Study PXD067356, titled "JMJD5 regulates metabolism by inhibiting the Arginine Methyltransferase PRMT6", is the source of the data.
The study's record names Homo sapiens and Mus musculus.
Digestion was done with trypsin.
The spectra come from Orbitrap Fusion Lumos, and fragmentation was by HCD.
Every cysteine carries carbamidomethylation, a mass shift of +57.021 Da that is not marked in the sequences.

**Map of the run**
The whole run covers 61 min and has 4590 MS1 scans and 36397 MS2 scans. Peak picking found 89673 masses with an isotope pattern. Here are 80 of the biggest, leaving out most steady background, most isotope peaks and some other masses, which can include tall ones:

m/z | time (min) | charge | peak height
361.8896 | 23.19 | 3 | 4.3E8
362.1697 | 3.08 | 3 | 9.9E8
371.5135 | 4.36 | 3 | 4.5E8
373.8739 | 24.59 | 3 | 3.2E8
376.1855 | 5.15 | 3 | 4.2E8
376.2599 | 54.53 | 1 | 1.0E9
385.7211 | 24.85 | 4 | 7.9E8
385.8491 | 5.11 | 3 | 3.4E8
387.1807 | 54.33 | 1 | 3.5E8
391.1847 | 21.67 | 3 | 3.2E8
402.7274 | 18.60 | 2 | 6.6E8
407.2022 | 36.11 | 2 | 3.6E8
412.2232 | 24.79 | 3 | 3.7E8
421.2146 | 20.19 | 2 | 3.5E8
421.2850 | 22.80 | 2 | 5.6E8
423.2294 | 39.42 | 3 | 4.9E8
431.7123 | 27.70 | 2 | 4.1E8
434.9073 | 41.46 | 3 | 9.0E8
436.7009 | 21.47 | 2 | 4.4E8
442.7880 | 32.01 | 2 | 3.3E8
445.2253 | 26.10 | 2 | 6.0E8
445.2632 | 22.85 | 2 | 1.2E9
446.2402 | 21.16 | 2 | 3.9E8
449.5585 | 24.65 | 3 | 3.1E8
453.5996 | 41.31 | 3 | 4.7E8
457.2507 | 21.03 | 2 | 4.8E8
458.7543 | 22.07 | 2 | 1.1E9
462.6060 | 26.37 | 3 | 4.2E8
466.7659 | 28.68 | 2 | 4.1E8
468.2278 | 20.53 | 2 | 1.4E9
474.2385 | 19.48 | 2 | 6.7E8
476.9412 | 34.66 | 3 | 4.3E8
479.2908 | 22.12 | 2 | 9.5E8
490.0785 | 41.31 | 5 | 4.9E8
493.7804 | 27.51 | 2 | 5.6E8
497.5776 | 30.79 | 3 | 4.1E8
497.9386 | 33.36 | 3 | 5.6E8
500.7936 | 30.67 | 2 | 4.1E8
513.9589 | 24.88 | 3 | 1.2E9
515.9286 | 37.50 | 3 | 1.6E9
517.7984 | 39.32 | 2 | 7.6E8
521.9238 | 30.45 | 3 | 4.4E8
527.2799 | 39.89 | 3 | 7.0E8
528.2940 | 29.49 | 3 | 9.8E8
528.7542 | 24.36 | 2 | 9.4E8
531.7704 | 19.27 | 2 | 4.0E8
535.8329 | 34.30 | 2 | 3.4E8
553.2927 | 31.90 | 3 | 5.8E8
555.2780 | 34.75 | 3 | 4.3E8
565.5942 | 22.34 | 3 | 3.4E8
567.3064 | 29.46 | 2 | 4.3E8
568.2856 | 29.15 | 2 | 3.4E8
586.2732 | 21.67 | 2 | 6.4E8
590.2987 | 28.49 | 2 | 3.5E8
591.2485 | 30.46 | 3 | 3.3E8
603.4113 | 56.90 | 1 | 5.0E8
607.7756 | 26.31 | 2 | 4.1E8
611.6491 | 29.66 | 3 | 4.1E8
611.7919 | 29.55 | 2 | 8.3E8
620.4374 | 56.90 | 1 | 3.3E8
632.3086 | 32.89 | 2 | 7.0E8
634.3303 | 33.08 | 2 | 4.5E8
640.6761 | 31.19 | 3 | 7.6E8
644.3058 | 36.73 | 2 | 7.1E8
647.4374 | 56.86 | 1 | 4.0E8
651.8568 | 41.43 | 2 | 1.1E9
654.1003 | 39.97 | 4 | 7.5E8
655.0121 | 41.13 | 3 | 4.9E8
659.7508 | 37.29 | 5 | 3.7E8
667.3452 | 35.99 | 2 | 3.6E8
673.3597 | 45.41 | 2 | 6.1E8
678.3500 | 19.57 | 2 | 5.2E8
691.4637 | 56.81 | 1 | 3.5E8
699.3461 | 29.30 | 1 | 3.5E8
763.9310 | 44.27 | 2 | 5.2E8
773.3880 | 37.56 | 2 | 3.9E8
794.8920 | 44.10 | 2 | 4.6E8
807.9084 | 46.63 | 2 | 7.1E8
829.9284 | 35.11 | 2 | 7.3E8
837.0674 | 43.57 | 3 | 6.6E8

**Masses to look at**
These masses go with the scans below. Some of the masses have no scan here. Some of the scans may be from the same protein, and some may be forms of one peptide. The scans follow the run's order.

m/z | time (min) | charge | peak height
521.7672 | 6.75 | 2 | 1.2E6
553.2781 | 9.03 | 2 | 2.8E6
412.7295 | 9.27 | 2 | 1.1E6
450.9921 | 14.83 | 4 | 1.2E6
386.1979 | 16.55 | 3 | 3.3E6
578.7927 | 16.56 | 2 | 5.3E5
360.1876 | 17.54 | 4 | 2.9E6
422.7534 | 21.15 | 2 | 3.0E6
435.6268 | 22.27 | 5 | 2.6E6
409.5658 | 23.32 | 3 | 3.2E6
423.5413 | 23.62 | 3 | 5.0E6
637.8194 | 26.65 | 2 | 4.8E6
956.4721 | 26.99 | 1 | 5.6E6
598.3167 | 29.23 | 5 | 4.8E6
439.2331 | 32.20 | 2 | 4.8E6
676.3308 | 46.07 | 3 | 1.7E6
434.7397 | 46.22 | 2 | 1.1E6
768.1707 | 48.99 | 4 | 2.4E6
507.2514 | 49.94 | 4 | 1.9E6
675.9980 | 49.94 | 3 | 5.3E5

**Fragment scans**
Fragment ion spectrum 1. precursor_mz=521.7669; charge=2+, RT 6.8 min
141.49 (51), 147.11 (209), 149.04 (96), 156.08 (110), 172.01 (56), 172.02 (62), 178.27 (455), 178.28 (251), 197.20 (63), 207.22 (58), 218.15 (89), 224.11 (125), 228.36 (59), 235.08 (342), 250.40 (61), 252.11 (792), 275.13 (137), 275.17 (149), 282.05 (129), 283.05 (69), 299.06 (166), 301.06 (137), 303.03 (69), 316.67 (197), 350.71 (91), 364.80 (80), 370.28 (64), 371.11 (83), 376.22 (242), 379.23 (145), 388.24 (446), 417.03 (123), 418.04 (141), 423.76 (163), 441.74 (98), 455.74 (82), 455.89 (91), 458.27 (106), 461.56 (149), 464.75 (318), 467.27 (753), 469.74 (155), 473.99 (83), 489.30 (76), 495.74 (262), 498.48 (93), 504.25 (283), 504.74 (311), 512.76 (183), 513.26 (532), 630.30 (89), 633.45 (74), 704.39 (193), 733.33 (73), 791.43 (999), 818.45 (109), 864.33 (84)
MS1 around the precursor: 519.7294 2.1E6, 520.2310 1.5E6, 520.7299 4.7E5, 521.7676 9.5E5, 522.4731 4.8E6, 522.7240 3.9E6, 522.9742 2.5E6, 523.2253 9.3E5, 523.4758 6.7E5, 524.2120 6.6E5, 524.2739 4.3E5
Fragment ions: 147.11 y1 +K; 218.15 y2 +A; 275.17 y3 +G; 376.22 y4 +T; 489.30 y5 +I; 704.39 y7 +NT; 791.43 y8 +S; 464.75 y9^2+ +H; 252.11 b2 +NH; 455.74 y9-H2O^2+; 235.08 b2-NH3; 224.11 a2; 512.76 parent-H2O^2+; 513.26 parent-NH3^2+
Best match: NHSNTITGAK (confidence 0.99)
Source protein: Rho guanine nucleotide exchange factor TIAM2 (TIAM2, Q8IVF5)

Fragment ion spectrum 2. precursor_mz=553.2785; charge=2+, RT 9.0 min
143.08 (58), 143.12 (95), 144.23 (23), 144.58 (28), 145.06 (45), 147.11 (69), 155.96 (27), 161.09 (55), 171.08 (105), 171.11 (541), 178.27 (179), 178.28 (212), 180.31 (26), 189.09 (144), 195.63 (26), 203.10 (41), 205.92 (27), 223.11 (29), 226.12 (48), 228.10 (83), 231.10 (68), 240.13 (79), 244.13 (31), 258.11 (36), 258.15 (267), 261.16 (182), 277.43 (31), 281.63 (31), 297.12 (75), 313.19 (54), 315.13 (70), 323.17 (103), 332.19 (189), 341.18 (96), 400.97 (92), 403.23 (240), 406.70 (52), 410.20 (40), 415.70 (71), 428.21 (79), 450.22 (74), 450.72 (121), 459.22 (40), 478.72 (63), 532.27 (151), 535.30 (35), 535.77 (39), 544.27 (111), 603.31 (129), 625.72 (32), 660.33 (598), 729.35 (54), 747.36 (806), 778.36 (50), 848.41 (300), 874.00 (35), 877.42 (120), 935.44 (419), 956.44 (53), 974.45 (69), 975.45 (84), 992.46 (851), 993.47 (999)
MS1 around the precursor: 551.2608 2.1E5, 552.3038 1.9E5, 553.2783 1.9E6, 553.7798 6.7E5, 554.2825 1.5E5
Fragment ions: 147.11 y1 +K; 261.16 y2 +N; 332.19 y3 +A; 403.23 y4 +A; 532.27 y5 +E; 603.31 y6 +A; 660.33 y7 +G; 747.36 y8 +S; 848.41 y9 +T; 935.44 y10 +S; 992.46 y11 +G; 171.11 b2 +IG; 258.15 b3 +S; 244.13 y2-NH3; 729.35 y8-H2O; 415.70 y9-H2O^2+; 459.22 y10-H2O^2+; 974.45 y11-H2O; 240.13 b3-H2O; 341.18 b4-H2O; 428.21 b5-H2O; 143.12 a2; 544.27 parent-H2O^2+; 143.08 internal AA; 145.06 internal GS; 161.09 internal ST-CO; 171.08 internal ST-H2O; 189.09 internal ST; 258.11 internal GAE; 975.45 y11-H2O iso1; 993.47 y11 iso1
Best match: IGSTSGAEAANK (confidence 0.99)
Source protein: Dual E2 ubiquitin-conjugating enzyme/E3 ubiquitin-protein ligase BIRC6 (BIRC6, Q9NR09)

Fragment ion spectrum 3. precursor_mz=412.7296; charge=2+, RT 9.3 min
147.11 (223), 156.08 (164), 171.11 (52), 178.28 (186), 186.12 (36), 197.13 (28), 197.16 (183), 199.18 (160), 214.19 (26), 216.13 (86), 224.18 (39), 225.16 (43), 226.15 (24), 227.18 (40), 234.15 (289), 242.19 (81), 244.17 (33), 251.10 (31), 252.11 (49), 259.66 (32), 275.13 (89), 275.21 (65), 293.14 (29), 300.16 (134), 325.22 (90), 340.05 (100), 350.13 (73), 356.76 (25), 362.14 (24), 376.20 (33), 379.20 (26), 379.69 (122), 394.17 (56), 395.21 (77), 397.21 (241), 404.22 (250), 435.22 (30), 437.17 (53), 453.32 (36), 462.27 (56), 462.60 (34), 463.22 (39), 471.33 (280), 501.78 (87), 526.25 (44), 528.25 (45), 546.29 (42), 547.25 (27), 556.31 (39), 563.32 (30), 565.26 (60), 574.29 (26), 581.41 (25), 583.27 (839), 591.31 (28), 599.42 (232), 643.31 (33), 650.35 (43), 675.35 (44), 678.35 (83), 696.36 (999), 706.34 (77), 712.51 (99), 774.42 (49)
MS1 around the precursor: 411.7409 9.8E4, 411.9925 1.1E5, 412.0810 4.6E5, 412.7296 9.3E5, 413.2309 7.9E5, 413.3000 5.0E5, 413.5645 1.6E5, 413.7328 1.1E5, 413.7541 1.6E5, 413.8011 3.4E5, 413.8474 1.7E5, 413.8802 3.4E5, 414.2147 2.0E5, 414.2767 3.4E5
Fragment ions: 147.11 y1 +K; 234.15 y2 +S; 397.21 y3 +Y; 526.25 y4 +E; 583.27 y5 +G; 696.36 y6 +L; 242.19 b2 +KL; 591.31 b5 +GEY; 678.35 b6 +S; 216.13 y2-H2O; 379.20 y3-H2O; 565.26 y5-H2O; 224.18 b2-H2O; 225.16 b2-NH3; 574.29 b5-NH3; 214.19 a2; 563.32 a5; 650.35 a6; 404.22 parent-NH3^2+; 171.11 internal LG; 251.10 internal YS; 300.16 internal LGE; 350.13 internal GEY; 437.17 internal GEYS; 463.22 internal LGEY
Best match: KLGEYSK (confidence 0.99)
Source protein: Dual E2 ubiquitin-conjugating enzyme/E3 ubiquitin-protein ligase BIRC6 (BIRC6, Q9NR09) (or a close relative)

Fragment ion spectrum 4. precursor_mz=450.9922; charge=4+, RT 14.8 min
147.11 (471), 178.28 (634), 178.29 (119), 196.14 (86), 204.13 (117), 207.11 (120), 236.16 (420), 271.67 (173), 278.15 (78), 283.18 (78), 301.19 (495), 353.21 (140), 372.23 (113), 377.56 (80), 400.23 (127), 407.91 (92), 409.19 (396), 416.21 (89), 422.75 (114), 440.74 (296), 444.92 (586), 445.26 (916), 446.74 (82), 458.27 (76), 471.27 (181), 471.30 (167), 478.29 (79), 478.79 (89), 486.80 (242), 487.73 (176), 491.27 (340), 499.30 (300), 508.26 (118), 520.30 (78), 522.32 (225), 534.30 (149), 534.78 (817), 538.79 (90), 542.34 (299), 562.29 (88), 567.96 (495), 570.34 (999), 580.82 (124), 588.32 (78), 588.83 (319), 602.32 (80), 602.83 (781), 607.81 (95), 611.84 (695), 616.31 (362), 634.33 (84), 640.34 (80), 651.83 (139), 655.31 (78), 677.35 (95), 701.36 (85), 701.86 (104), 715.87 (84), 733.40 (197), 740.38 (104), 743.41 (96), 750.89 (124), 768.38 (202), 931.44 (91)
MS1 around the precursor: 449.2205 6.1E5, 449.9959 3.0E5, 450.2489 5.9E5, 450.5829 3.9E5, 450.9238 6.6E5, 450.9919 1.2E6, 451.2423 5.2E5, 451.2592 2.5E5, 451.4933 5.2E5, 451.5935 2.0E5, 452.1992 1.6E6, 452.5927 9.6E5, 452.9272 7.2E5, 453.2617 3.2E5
Fragment ions: 147.11 y1 +K; 204.13 y2 +G; 301.19 y3 +P; 743.41 y7; 440.74 y8^2+ +H; 491.27 y9^2+ +T; 534.78 y10^2+ +S; 616.31 y11^2+ +Y; 651.83 y12^2+ +A; 701.36 y13^2+ +V; 567.96 y16^3+ +SRG; 400.23 b4; 499.30 b5 +V; 570.34 b6 +A; 733.40 b7 +Y; 750.89 b14^2+; 283.18 y3-H2O; 372.23 a4; 471.30 a5; 542.34 a6; 701.86 y13^2+ iso1
Best match: VSRGVAYSTHRTNAPGK (confidence 0.99)
Source protein: Rho guanine nucleotide exchange factor TIAM2 (TIAM2, Q8IVF5)

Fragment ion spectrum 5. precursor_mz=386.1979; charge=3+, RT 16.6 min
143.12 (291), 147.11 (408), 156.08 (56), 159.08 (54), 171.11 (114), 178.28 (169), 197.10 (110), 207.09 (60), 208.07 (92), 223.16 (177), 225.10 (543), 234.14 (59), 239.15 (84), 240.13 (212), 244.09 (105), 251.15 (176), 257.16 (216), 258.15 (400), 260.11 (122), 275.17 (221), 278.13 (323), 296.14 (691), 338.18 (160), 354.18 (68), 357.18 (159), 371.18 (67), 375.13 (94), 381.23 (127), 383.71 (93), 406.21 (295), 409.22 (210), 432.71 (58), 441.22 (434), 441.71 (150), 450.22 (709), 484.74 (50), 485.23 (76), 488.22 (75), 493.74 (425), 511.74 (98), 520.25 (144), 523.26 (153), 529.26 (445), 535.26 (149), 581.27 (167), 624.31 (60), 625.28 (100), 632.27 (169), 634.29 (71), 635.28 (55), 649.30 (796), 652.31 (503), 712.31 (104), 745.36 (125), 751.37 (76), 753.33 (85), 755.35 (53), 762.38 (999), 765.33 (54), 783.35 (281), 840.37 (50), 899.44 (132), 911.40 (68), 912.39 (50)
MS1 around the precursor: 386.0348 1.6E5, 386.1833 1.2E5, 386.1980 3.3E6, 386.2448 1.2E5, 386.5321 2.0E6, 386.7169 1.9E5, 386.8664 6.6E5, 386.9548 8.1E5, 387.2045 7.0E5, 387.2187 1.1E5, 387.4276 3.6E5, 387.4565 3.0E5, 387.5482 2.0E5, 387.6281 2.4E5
Fragment ions: 147.11 y1 +K; 275.17 y2 +Q; 406.21 y3 +M; 535.26 y4 +E; 649.30 y5 +N; 762.38 y6 +I; 899.44 y7 +H; 450.22 y7^2+; 493.74 y8^2+ +S; 529.26 y9^2+ +A; 171.11 b2 +VA; 258.15 b3 +S; 751.37 b7; 441.71 b8^2+ +M; 257.16 y2-H2O; 632.27 y5-NH3; 745.36 y6-NH3; 441.22 y7-H2O^2+; 484.74 y8-H2O^2+; 485.23 y8-NH3^2+; 520.25 y9-H2O^2+; 240.13 b3-H2O; 432.71 b8-H2O^2+; 143.12 a2; 159.08 internal AS; 197.10 internal SH-CO; 207.09 internal SH-H2O; 223.16 internal HI-CO; 225.10 internal SH; 244.09 internal NE; 251.15 internal HI; 278.13 internal ASH-H2O; 296.14 internal ASH; 338.18 internal SHI; 357.18 internal INE; 375.13 internal NEM; 409.22 internal ASHI; 488.22 internal INEM
Best match: VASHINEMQK (confidence 0.99)
Source protein: Rho guanine nucleotide exchange factor TIAM2 (TIAM2, Q8IVF5) (or a close relative)

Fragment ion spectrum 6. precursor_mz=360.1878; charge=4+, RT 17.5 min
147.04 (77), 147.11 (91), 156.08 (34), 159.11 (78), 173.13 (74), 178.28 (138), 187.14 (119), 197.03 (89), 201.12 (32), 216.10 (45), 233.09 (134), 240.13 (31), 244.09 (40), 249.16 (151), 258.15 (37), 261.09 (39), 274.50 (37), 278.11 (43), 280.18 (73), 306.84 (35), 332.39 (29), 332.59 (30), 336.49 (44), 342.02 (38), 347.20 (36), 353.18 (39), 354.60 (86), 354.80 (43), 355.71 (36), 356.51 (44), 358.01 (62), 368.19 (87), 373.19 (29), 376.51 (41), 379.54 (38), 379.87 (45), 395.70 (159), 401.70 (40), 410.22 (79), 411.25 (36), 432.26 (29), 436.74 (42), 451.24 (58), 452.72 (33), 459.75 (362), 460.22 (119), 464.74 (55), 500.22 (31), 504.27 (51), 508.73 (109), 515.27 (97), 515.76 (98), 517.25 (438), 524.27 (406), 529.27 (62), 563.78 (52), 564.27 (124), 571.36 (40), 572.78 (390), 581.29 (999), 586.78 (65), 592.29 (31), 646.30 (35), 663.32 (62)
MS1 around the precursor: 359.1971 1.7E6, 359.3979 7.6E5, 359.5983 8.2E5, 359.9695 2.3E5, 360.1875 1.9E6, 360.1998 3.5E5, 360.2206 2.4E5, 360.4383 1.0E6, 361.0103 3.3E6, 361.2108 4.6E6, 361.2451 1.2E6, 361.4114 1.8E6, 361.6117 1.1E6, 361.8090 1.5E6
Fragment ions: 147.11 y1 +K; 432.26 y3 +RE; 592.29 y4 +C; 663.32 y5 +A; 410.22 y6^2+ +R; 459.75 y7^2+ +V; 306.84 y7^3+; 524.27 y8^2+ +E; 581.29 y9^2+ +N; 258.15 y2-H2O; 646.30 y5-NH3; 401.70 y6-NH3^2+; 451.24 y7-NH3^2+; 515.27 y8-H2O^2+; 515.76 y8-NH3^2+; 373.19 b3-H2O; 249.16 a2; 216.10 internal NE-CO; 244.09 internal NE; 278.11 internal YN
Best match: LYNEVRACREK (confidence 0.99)
Source protein: Protein arginine N-methyltransferase 5 (PRMT5, O14744)

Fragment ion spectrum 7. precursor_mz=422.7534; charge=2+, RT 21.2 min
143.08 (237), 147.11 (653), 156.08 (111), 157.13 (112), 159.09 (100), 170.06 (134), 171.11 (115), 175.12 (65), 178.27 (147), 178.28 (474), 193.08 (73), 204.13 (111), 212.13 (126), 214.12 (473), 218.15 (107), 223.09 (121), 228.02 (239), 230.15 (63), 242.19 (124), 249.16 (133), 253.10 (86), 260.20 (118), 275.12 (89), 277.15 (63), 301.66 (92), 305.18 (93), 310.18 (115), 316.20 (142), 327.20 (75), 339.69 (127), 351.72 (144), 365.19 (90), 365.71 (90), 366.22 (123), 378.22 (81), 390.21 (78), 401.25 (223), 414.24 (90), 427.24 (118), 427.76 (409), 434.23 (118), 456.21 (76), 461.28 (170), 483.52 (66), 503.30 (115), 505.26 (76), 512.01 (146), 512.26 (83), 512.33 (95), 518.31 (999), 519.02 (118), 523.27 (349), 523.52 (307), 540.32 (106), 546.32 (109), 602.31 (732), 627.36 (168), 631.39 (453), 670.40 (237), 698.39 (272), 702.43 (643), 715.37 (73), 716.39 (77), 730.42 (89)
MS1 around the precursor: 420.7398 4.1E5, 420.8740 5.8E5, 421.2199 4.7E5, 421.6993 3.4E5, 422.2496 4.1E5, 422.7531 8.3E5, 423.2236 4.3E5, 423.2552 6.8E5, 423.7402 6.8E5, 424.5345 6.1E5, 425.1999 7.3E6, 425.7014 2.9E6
Fragment ions: 147.11 y1 +K; 461.28 y4 +ASR; 518.31 y5 +G; 631.39 y6 +L; 316.20 y6^2+; 702.43 y7 +A; 351.72 y7^2+; 143.08 b1 +[Carbamyl]-V; 214.12 b2 +A; 327.20 b3 +L; 698.39 b7; 366.22 b4-H2O; 670.40 a7
Best match: [Carbamyl]-VALGASRK (confidence 0.45); [Carbamyl]-VAIGASRK (confidence 0.45)
I/L variants: identical fragment masses.
Source protein: Dual E2 ubiquitin-conjugating enzyme/E3 ubiquitin-protein ligase BIRC6 (BIRC6, Q9NR09)

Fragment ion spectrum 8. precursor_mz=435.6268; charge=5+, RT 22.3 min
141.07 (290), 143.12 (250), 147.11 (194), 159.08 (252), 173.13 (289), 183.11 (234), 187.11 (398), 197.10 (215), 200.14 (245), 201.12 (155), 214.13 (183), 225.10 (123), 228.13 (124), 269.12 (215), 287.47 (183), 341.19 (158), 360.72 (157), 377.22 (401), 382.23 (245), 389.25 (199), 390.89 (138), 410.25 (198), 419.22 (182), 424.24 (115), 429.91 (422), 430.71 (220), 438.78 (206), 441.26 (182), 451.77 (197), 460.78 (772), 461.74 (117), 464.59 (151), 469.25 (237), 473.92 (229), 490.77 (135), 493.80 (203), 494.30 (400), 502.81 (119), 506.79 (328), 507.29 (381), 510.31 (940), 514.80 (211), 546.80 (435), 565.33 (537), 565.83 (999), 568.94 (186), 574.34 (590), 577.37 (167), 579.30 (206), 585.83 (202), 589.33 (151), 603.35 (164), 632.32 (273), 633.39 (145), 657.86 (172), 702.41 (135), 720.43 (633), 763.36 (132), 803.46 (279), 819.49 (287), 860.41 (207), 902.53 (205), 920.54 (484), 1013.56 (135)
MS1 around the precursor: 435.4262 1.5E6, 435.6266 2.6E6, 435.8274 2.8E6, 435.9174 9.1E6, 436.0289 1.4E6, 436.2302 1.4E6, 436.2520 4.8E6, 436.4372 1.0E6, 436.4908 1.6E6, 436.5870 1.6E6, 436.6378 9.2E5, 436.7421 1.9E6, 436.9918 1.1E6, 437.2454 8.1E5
Fragment ions: 147.11 y1 +K; 341.19 y3 +GH; 469.25 y5 +GA; 632.32 y6 +Y; 763.36 y7 +M; 860.41 y8 +P; 430.71 y8^2+; 287.47 y8^3+; 214.13 b2 +GR; 441.26 b4 +IN; 419.22 b8^2+; 589.33 b11^2+ +VIQ; 657.86 b12^2+ +H; 197.10 b2-NH3
Best match: GRINATSHVIQHPMYGAGHK (confidence 0.98)
Source protein: Dual E2 ubiquitin-conjugating enzyme/E3 ubiquitin-protein ligase BIRC6 (BIRC6, Q9NR09)

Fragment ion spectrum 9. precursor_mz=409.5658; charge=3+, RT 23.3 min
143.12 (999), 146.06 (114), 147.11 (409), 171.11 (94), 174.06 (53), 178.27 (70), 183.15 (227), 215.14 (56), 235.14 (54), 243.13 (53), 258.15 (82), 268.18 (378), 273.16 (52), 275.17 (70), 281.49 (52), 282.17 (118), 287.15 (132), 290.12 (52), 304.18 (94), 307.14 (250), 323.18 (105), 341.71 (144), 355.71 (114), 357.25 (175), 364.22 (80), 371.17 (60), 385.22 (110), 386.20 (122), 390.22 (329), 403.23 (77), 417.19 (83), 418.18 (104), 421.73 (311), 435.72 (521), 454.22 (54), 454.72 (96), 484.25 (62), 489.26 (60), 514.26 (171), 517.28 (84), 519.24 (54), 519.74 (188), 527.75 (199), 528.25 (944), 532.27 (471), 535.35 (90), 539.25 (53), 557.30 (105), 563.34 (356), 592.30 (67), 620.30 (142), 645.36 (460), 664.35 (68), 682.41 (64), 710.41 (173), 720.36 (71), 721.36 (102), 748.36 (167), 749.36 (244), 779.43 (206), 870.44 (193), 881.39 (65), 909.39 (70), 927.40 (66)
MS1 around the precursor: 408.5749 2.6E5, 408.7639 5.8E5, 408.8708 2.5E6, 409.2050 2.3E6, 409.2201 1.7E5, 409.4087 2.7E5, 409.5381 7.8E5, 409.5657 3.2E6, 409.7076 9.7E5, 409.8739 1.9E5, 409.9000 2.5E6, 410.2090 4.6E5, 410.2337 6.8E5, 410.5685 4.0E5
Fragment ions: 147.11 y1 +K; 357.25 y3 +PI; 517.28 y4 +C; 664.35 y5 +F; 557.30 y9^2+; 563.34 b5; 282.17 b5^2+; 710.41 b6 +F; 355.71 b6^2+; 870.44 b7 +C; 435.72 b7^2+; 484.25 b8^2+ +P; 535.35 a5; 682.41 a6; 371.17 internal CPI
Best match: LVRGHFCPIK (confidence 0.99)
Source protein: Rho guanine nucleotide exchange factor TIAM2 (TIAM2, Q8IVF5)

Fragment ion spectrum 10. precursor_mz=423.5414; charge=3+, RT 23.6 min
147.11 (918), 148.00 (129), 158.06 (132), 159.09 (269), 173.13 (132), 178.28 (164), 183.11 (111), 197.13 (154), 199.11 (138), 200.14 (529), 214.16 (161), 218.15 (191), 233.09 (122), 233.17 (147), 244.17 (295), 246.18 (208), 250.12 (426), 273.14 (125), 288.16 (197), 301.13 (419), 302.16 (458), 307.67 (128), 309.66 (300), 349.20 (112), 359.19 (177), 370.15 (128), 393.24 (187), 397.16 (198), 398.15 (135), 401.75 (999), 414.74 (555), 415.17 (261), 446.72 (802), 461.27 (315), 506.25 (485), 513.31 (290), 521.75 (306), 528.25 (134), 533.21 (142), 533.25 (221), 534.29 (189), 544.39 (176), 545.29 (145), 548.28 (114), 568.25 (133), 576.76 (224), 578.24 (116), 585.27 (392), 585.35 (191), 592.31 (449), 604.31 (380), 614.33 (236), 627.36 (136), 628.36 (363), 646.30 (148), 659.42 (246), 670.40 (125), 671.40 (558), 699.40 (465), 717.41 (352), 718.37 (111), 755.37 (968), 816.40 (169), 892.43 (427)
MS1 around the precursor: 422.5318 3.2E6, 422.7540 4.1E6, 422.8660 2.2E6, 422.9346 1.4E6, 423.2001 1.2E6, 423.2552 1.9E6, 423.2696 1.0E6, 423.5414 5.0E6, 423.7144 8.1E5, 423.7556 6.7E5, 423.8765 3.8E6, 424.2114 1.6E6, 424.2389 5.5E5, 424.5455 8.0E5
Fragment ions: 147.11 y1 +K; 246.18 y2 +V; 461.27 y4 +SQ; 592.31 y5 +M; 755.37 y6 +Y; 892.43 y7 +H; 446.72 y7^2+; 528.25 y8^2+ +Y; 585.27 y9^2+ +N; 576.76 y9-NH3^2+; 415.17 internal NYH; 578.24 internal NYHY
Best match: VNYHYMSQVK (confidence 0.99)
Source protein: Dual E2 ubiquitin-conjugating enzyme/E3 ubiquitin-protein ligase BIRC6 (BIRC6, Q9NR09)

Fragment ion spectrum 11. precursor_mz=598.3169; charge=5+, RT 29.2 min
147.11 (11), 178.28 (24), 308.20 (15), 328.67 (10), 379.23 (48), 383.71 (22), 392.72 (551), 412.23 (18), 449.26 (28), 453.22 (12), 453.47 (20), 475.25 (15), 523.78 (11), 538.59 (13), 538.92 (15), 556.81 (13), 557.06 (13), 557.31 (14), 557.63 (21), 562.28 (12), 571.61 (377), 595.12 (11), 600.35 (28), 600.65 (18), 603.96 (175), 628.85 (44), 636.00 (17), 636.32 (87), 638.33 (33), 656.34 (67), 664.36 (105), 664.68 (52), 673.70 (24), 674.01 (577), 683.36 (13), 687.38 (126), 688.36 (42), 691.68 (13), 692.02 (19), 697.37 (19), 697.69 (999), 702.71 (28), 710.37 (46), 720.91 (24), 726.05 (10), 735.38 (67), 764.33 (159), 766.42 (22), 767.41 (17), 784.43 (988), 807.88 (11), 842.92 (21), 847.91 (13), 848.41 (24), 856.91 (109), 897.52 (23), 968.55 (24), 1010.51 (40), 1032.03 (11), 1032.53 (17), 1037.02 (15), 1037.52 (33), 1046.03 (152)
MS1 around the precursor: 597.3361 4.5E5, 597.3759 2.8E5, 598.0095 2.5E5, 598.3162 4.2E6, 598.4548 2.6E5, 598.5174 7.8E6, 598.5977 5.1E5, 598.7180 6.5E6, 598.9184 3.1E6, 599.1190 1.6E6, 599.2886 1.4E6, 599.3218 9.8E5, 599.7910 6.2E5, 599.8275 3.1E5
Fragment ions: 147.11 y1 +K; 600.35 y5; 687.38 y6 +S; 784.43 y7 +P; 392.72 y7^2+; 897.52 y8 +I; 449.26 y8^2+; 968.55 y9 +A; 764.33 b7; 538.59 b14^3+; 856.91 b15^2+ +V; 571.61 b15^3+; 603.96 b16^3+ +P; 636.32 b17^3+ +P; 1010.51 b18^2+ +L; 674.01 b18^3+; 1046.03 b19^2+ +A; 697.69 b19^3+; 735.38 b20^3+ +I; 766.42 y7-H2O; 767.41 y7-NH3; 383.71 y7-H2O^2+; 847.91 b15-H2O^2+; 848.41 b15-NH3^2+; 1037.02 b19-H2O^2+; 1037.52 b19-NH3^2+; 308.20 internal PPL; 379.23 internal PPLA; 412.23 internal PSAR; 638.33 internal PSARPE; 538.92 b14^3+ iso1
Best match: SNFSRGDERRHEAAVPPLAIPSARPEK (confidence 0.90)
Source protein: Zinc finger CCCH domain-containing protein 14 (ZC3H14, Q6PJT7)

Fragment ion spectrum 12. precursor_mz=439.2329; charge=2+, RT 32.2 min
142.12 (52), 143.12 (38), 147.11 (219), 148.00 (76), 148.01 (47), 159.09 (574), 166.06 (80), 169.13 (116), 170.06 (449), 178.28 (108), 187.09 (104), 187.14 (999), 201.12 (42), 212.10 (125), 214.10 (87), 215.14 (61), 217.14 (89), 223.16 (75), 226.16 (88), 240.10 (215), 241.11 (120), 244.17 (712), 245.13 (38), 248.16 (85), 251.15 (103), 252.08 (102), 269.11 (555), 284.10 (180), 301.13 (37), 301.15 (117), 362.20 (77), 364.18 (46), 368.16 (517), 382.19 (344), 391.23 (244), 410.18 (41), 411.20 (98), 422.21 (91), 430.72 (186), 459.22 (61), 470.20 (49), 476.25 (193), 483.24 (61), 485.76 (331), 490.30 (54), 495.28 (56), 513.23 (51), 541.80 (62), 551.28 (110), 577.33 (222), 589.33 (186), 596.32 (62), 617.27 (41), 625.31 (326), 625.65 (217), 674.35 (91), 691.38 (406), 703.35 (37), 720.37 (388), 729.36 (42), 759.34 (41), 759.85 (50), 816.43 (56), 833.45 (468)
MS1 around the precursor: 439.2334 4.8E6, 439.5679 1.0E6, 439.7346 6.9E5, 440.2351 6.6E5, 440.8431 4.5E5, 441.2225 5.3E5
Fragment ions: 147.11 y1 +K; 244.17 y2 +P; 391.23 y3 +F; 490.30 y4 +V; 577.33 y5 +S; 691.38 y6 +N; 301.13 b2 +WN; 226.16 y2-H2O; 674.35 y6-NH3; 284.10 b2-NH3; 470.20 b4-NH3; 617.27 b5-NH3; 430.72 parent-NH3^2+; 301.15 internal NSV; 159.09 imm W
Best match: WNSVFPK (confidence 0.99)
Source protein: Dual E2 ubiquitin-conjugating enzyme/E3 ubiquitin-protein ligase BIRC6 (BIRC6, Q9NR09)

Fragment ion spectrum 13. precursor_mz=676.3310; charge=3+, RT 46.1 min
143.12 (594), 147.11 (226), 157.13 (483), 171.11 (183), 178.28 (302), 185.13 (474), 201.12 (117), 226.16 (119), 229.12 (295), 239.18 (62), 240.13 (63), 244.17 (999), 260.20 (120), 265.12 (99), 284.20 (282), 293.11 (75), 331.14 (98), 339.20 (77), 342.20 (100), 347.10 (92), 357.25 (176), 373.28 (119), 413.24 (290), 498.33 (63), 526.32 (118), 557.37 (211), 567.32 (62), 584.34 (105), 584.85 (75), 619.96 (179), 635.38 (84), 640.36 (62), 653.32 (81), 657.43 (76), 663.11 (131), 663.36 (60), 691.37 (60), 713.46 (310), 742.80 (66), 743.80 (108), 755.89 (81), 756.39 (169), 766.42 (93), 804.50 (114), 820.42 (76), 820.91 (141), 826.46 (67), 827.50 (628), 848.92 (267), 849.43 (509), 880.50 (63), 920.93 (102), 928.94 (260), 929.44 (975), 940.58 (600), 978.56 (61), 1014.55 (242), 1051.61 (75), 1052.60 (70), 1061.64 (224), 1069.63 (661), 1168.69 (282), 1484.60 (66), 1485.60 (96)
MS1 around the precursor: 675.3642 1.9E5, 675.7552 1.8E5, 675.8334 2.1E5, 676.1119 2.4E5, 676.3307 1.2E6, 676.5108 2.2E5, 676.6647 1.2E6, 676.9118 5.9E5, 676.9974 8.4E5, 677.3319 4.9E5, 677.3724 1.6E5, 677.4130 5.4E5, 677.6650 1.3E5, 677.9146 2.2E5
Fragment ions: 147.11 y1 +K; 260.20 y2 +L; 373.28 y3 +L; 635.38 y5 +FD; 766.42 y6 +M; 755.89 y12^2+; 848.92 y14^2+ +GE; 928.94 y15^2+ +C; 171.11 b2 +AV; 331.14 b3 +C; 143.12 a2; 849.43 y14^2+ iso1
Best match: AVCGEMTRDQLMFDLLK (confidence 0.99)
Source protein: Dual E2 ubiquitin-conjugating enzyme/E3 ubiquitin-protein ligase BIRC6 (BIRC6, Q9NR09)
Likely interfering peptide: ALVELNGVSLIPK [z=2] - 185.13 b2; 244.17 y2; 284.20 b3; 357.25 y3; 413.24 b4; 526.32 b5; 557.37 y5; 713.46 y7; 827.50 y8; 940.58 y9; 1069.63 y10; 1168.69 y11

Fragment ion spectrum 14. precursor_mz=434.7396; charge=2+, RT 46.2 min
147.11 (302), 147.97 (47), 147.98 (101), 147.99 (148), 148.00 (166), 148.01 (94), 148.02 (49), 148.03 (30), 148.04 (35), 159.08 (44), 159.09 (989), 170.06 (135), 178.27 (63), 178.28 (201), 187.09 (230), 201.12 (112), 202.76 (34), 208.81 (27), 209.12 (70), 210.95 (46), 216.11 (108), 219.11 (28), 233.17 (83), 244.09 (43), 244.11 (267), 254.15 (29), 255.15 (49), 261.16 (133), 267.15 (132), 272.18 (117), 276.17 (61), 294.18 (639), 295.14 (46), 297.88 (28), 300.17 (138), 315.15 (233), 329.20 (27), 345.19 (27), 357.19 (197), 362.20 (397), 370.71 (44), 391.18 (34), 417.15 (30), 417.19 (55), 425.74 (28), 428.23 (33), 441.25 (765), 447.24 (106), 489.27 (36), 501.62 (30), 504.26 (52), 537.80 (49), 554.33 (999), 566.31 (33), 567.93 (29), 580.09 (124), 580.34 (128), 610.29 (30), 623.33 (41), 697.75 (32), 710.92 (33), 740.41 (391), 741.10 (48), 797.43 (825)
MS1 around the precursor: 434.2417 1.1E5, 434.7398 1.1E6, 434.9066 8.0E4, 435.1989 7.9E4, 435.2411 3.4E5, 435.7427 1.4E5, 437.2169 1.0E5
Fragment ions: 147.11 y1 +K; 294.18 y2 +F; 441.25 y3 +F; 554.33 y4 +L; 740.41 y5 +W; 370.71 y5^2+; 797.43 y6 +G; 315.15 b3 +AGW; 428.23 b4 +L; 276.17 y2-H2O; 362.20 y5-NH3^2+; 425.74 parent-H2O^2+; 216.11 internal GW-CO; 233.17 internal LF-CO; 244.11 internal GW; 261.16 internal LF; 267.15 internal FF-CO; 272.18 internal WL-CO; 295.14 internal FF; 300.17 internal WL; 357.19 internal GWL; 447.24 internal WLF; 504.26 internal GWLF; 159.09 imm W
Best match: AGWLFFK (confidence 0.99)
Source protein: Rho guanine nucleotide exchange factor TIAM2 (TIAM2, Q8IVF5)

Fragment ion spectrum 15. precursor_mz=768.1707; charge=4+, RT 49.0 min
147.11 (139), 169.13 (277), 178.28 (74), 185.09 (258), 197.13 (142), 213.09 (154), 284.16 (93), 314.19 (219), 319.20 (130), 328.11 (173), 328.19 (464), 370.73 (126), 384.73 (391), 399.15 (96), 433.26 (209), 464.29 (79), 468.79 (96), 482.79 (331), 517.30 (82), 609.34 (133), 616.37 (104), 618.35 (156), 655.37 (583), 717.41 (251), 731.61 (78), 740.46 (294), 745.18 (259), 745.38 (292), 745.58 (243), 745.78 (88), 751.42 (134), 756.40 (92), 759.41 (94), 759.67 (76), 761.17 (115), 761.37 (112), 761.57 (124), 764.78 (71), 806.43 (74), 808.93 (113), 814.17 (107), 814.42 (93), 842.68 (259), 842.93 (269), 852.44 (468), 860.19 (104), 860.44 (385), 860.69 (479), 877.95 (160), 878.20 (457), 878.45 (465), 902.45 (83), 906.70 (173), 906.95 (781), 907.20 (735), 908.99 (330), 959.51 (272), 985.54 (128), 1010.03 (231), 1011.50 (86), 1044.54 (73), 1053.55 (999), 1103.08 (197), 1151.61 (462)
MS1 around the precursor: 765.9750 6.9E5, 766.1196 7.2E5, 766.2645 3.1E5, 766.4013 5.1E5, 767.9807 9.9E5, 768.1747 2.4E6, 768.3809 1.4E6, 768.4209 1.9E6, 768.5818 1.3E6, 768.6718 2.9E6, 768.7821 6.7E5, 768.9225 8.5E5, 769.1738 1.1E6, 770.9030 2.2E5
Fragment ions: 147.11 y1 +K; 319.20 y3 +TA; 616.37 y6 +PSI; 717.41 y7 +T; 751.42 y14^2+; 808.93 y15^2+ +D; 852.44 y16^2+ +S; 908.99 y17^2+ +L; 959.51 y18^2+ +T; 1010.03 y19^2+ +T; 1053.55 y20^2+ +S; 1103.08 y21^2+ +V; 1151.61 y22^2+ +P; 655.37 b5; 328.19 b5^2+; 384.73 b6^2+ +L; 433.26 b7^2+ +P; 482.79 b8^2+ +V; 902.45 y9-NH3; 1044.54 y20-H2O^2+; 517.30 b9-H2O^2+; 618.35 b11-H2O^2+; 169.13 internal PV-CO; 185.09 internal PS; 197.13 internal PV; 284.16 internal PVS
Best match: FRTLHLPVSTTLSDVLDRVSDTPSITAK (confidence 0.99)
Source protein: Dual E2 ubiquitin-conjugating enzyme/E3 ubiquitin-protein ligase BIRC6 (BIRC6, Q9NR09)

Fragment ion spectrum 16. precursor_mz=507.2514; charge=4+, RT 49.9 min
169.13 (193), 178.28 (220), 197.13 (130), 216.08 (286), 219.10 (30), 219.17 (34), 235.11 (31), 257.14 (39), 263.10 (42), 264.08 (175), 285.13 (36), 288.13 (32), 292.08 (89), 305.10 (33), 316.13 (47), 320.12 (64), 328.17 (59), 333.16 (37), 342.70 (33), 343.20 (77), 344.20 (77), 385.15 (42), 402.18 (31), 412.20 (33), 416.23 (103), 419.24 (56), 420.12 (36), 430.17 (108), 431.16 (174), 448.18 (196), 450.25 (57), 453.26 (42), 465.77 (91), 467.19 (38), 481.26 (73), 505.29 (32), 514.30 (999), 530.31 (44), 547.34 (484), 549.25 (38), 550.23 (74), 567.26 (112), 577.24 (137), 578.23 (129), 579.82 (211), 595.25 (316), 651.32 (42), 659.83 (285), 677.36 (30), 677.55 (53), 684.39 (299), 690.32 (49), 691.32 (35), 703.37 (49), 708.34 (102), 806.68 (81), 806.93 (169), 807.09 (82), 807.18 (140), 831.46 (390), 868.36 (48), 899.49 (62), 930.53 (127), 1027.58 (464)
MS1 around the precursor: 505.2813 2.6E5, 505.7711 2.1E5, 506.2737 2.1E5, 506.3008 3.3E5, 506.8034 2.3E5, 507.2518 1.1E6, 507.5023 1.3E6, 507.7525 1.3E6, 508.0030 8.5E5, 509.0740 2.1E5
Fragment ions: 547.34 y4; 684.39 y5 +H; 342.70 y5^2+; 831.46 y6 +F; 416.23 y6^2+; 930.53 y7 +V; 465.77 y7^2+; 1027.58 y8 +P; 514.30 y8^2+; 343.20 y8^3+; 579.82 y9^2+ +M; 659.83 y10^2+ +C; 333.16 b3 +QGF; 448.18 b4 +D; 595.25 b5 +F; 708.34 b6 +L; 868.36 b7 +C; 530.31 y4-NH3; 651.32 y10-NH3^2+; 316.13 b3-NH3; 430.17 b4-H2O; 431.16 b4-NH3; 577.24 b5-H2O; 578.23 b5-NH3; 690.32 b6-H2O; 567.26 a5; 169.13 internal PV-CO; 197.13 internal PV; 235.11 internal FD-CO; 257.14 internal FH-CO; 263.10 internal FD; 264.08 internal CM-CO; 285.13 internal FH; 292.08 internal CM; 320.12 internal GFD; 328.17 internal MPV; 344.20 internal PVF; 467.19 internal GFDF; 481.26 internal PVFH
Best match: QGFDFLCMPVFHPRFK (confidence 0.99)
Source protein: Protein arginine N-methyltransferase 5 (PRMT5, O14744)

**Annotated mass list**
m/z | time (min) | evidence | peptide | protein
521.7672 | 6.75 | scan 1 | NHSNTITGAK | TIAM2
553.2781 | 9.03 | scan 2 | IGSTSGAEAANK | BIRC6
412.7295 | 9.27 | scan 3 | KLGEYSK | BIRC6 (or a close relative)
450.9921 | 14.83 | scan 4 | VSRGVAYSTHRTNAPGK | TIAM2
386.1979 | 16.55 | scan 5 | VASHINEMQK | TIAM2 (or a close relative)
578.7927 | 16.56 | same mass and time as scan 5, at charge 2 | VASHINEMQK | TIAM2 (or a close relative)
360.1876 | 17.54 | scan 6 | LYNEVRACREK | PRMT5
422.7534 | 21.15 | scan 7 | [Carbamyl]-VALGASRK (I or L uncertain) | BIRC6
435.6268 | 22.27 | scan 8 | GRINATSHVIQHPMYGAGHK | BIRC6
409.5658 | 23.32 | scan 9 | LVRGHFCPIK | TIAM2
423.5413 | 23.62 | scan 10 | VNYHYMSQVK | BIRC6
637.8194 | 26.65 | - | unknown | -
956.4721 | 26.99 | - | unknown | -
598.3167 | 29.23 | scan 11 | SNFSRGDERRHEAAVPPLAIPSARPEK | ZC3H14
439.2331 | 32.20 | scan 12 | WNSVFPK | BIRC6
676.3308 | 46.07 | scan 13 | AVCGEMTRDQLMFDLLK | BIRC6
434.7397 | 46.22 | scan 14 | AGWLFFK | TIAM2
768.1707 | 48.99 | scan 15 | FRTLHLPVSTTLSDVLDRVSDTPSITAK | BIRC6
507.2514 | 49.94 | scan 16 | QGFDFLCMPVFHPRFK | PRMT5
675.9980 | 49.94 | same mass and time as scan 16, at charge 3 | QGFDFLCMPVFHPRFK | PRMT5

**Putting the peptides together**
- Scans 1, 4, 5, 9 and 14: 5 peptides of Rho guanine nucleotide exchange factor TIAM2 (TIAM2, Q8IVF5). These scans cover residues 15-24, 85-101, 510-516, 1286-1295 and 1627-1636 of its 1701 residues. 1 of the peptides could also come from a close relative.
- Scans 2, 3, 7, 8, 10, 12, 13 and 15: 8 peptides of Dual E2 ubiquitin-conjugating enzyme/E3 ubiquitin-protein ligase BIRC6 (BIRC6, Q9NR09). These scans cover residues 706-712, 1996-2003, 2908-2924, 3835-3882, 3947-3958, 4503-4509 and 4555-4564 of its 4857 residues. 1 of the peptides could also come from a close relative.
- Scans 6 and 16: 2 peptides of Protein arginine N-methyltransferase 5 (PRMT5, O14744). These scans cover residues 36-51 and 480-490 of its 637 residues.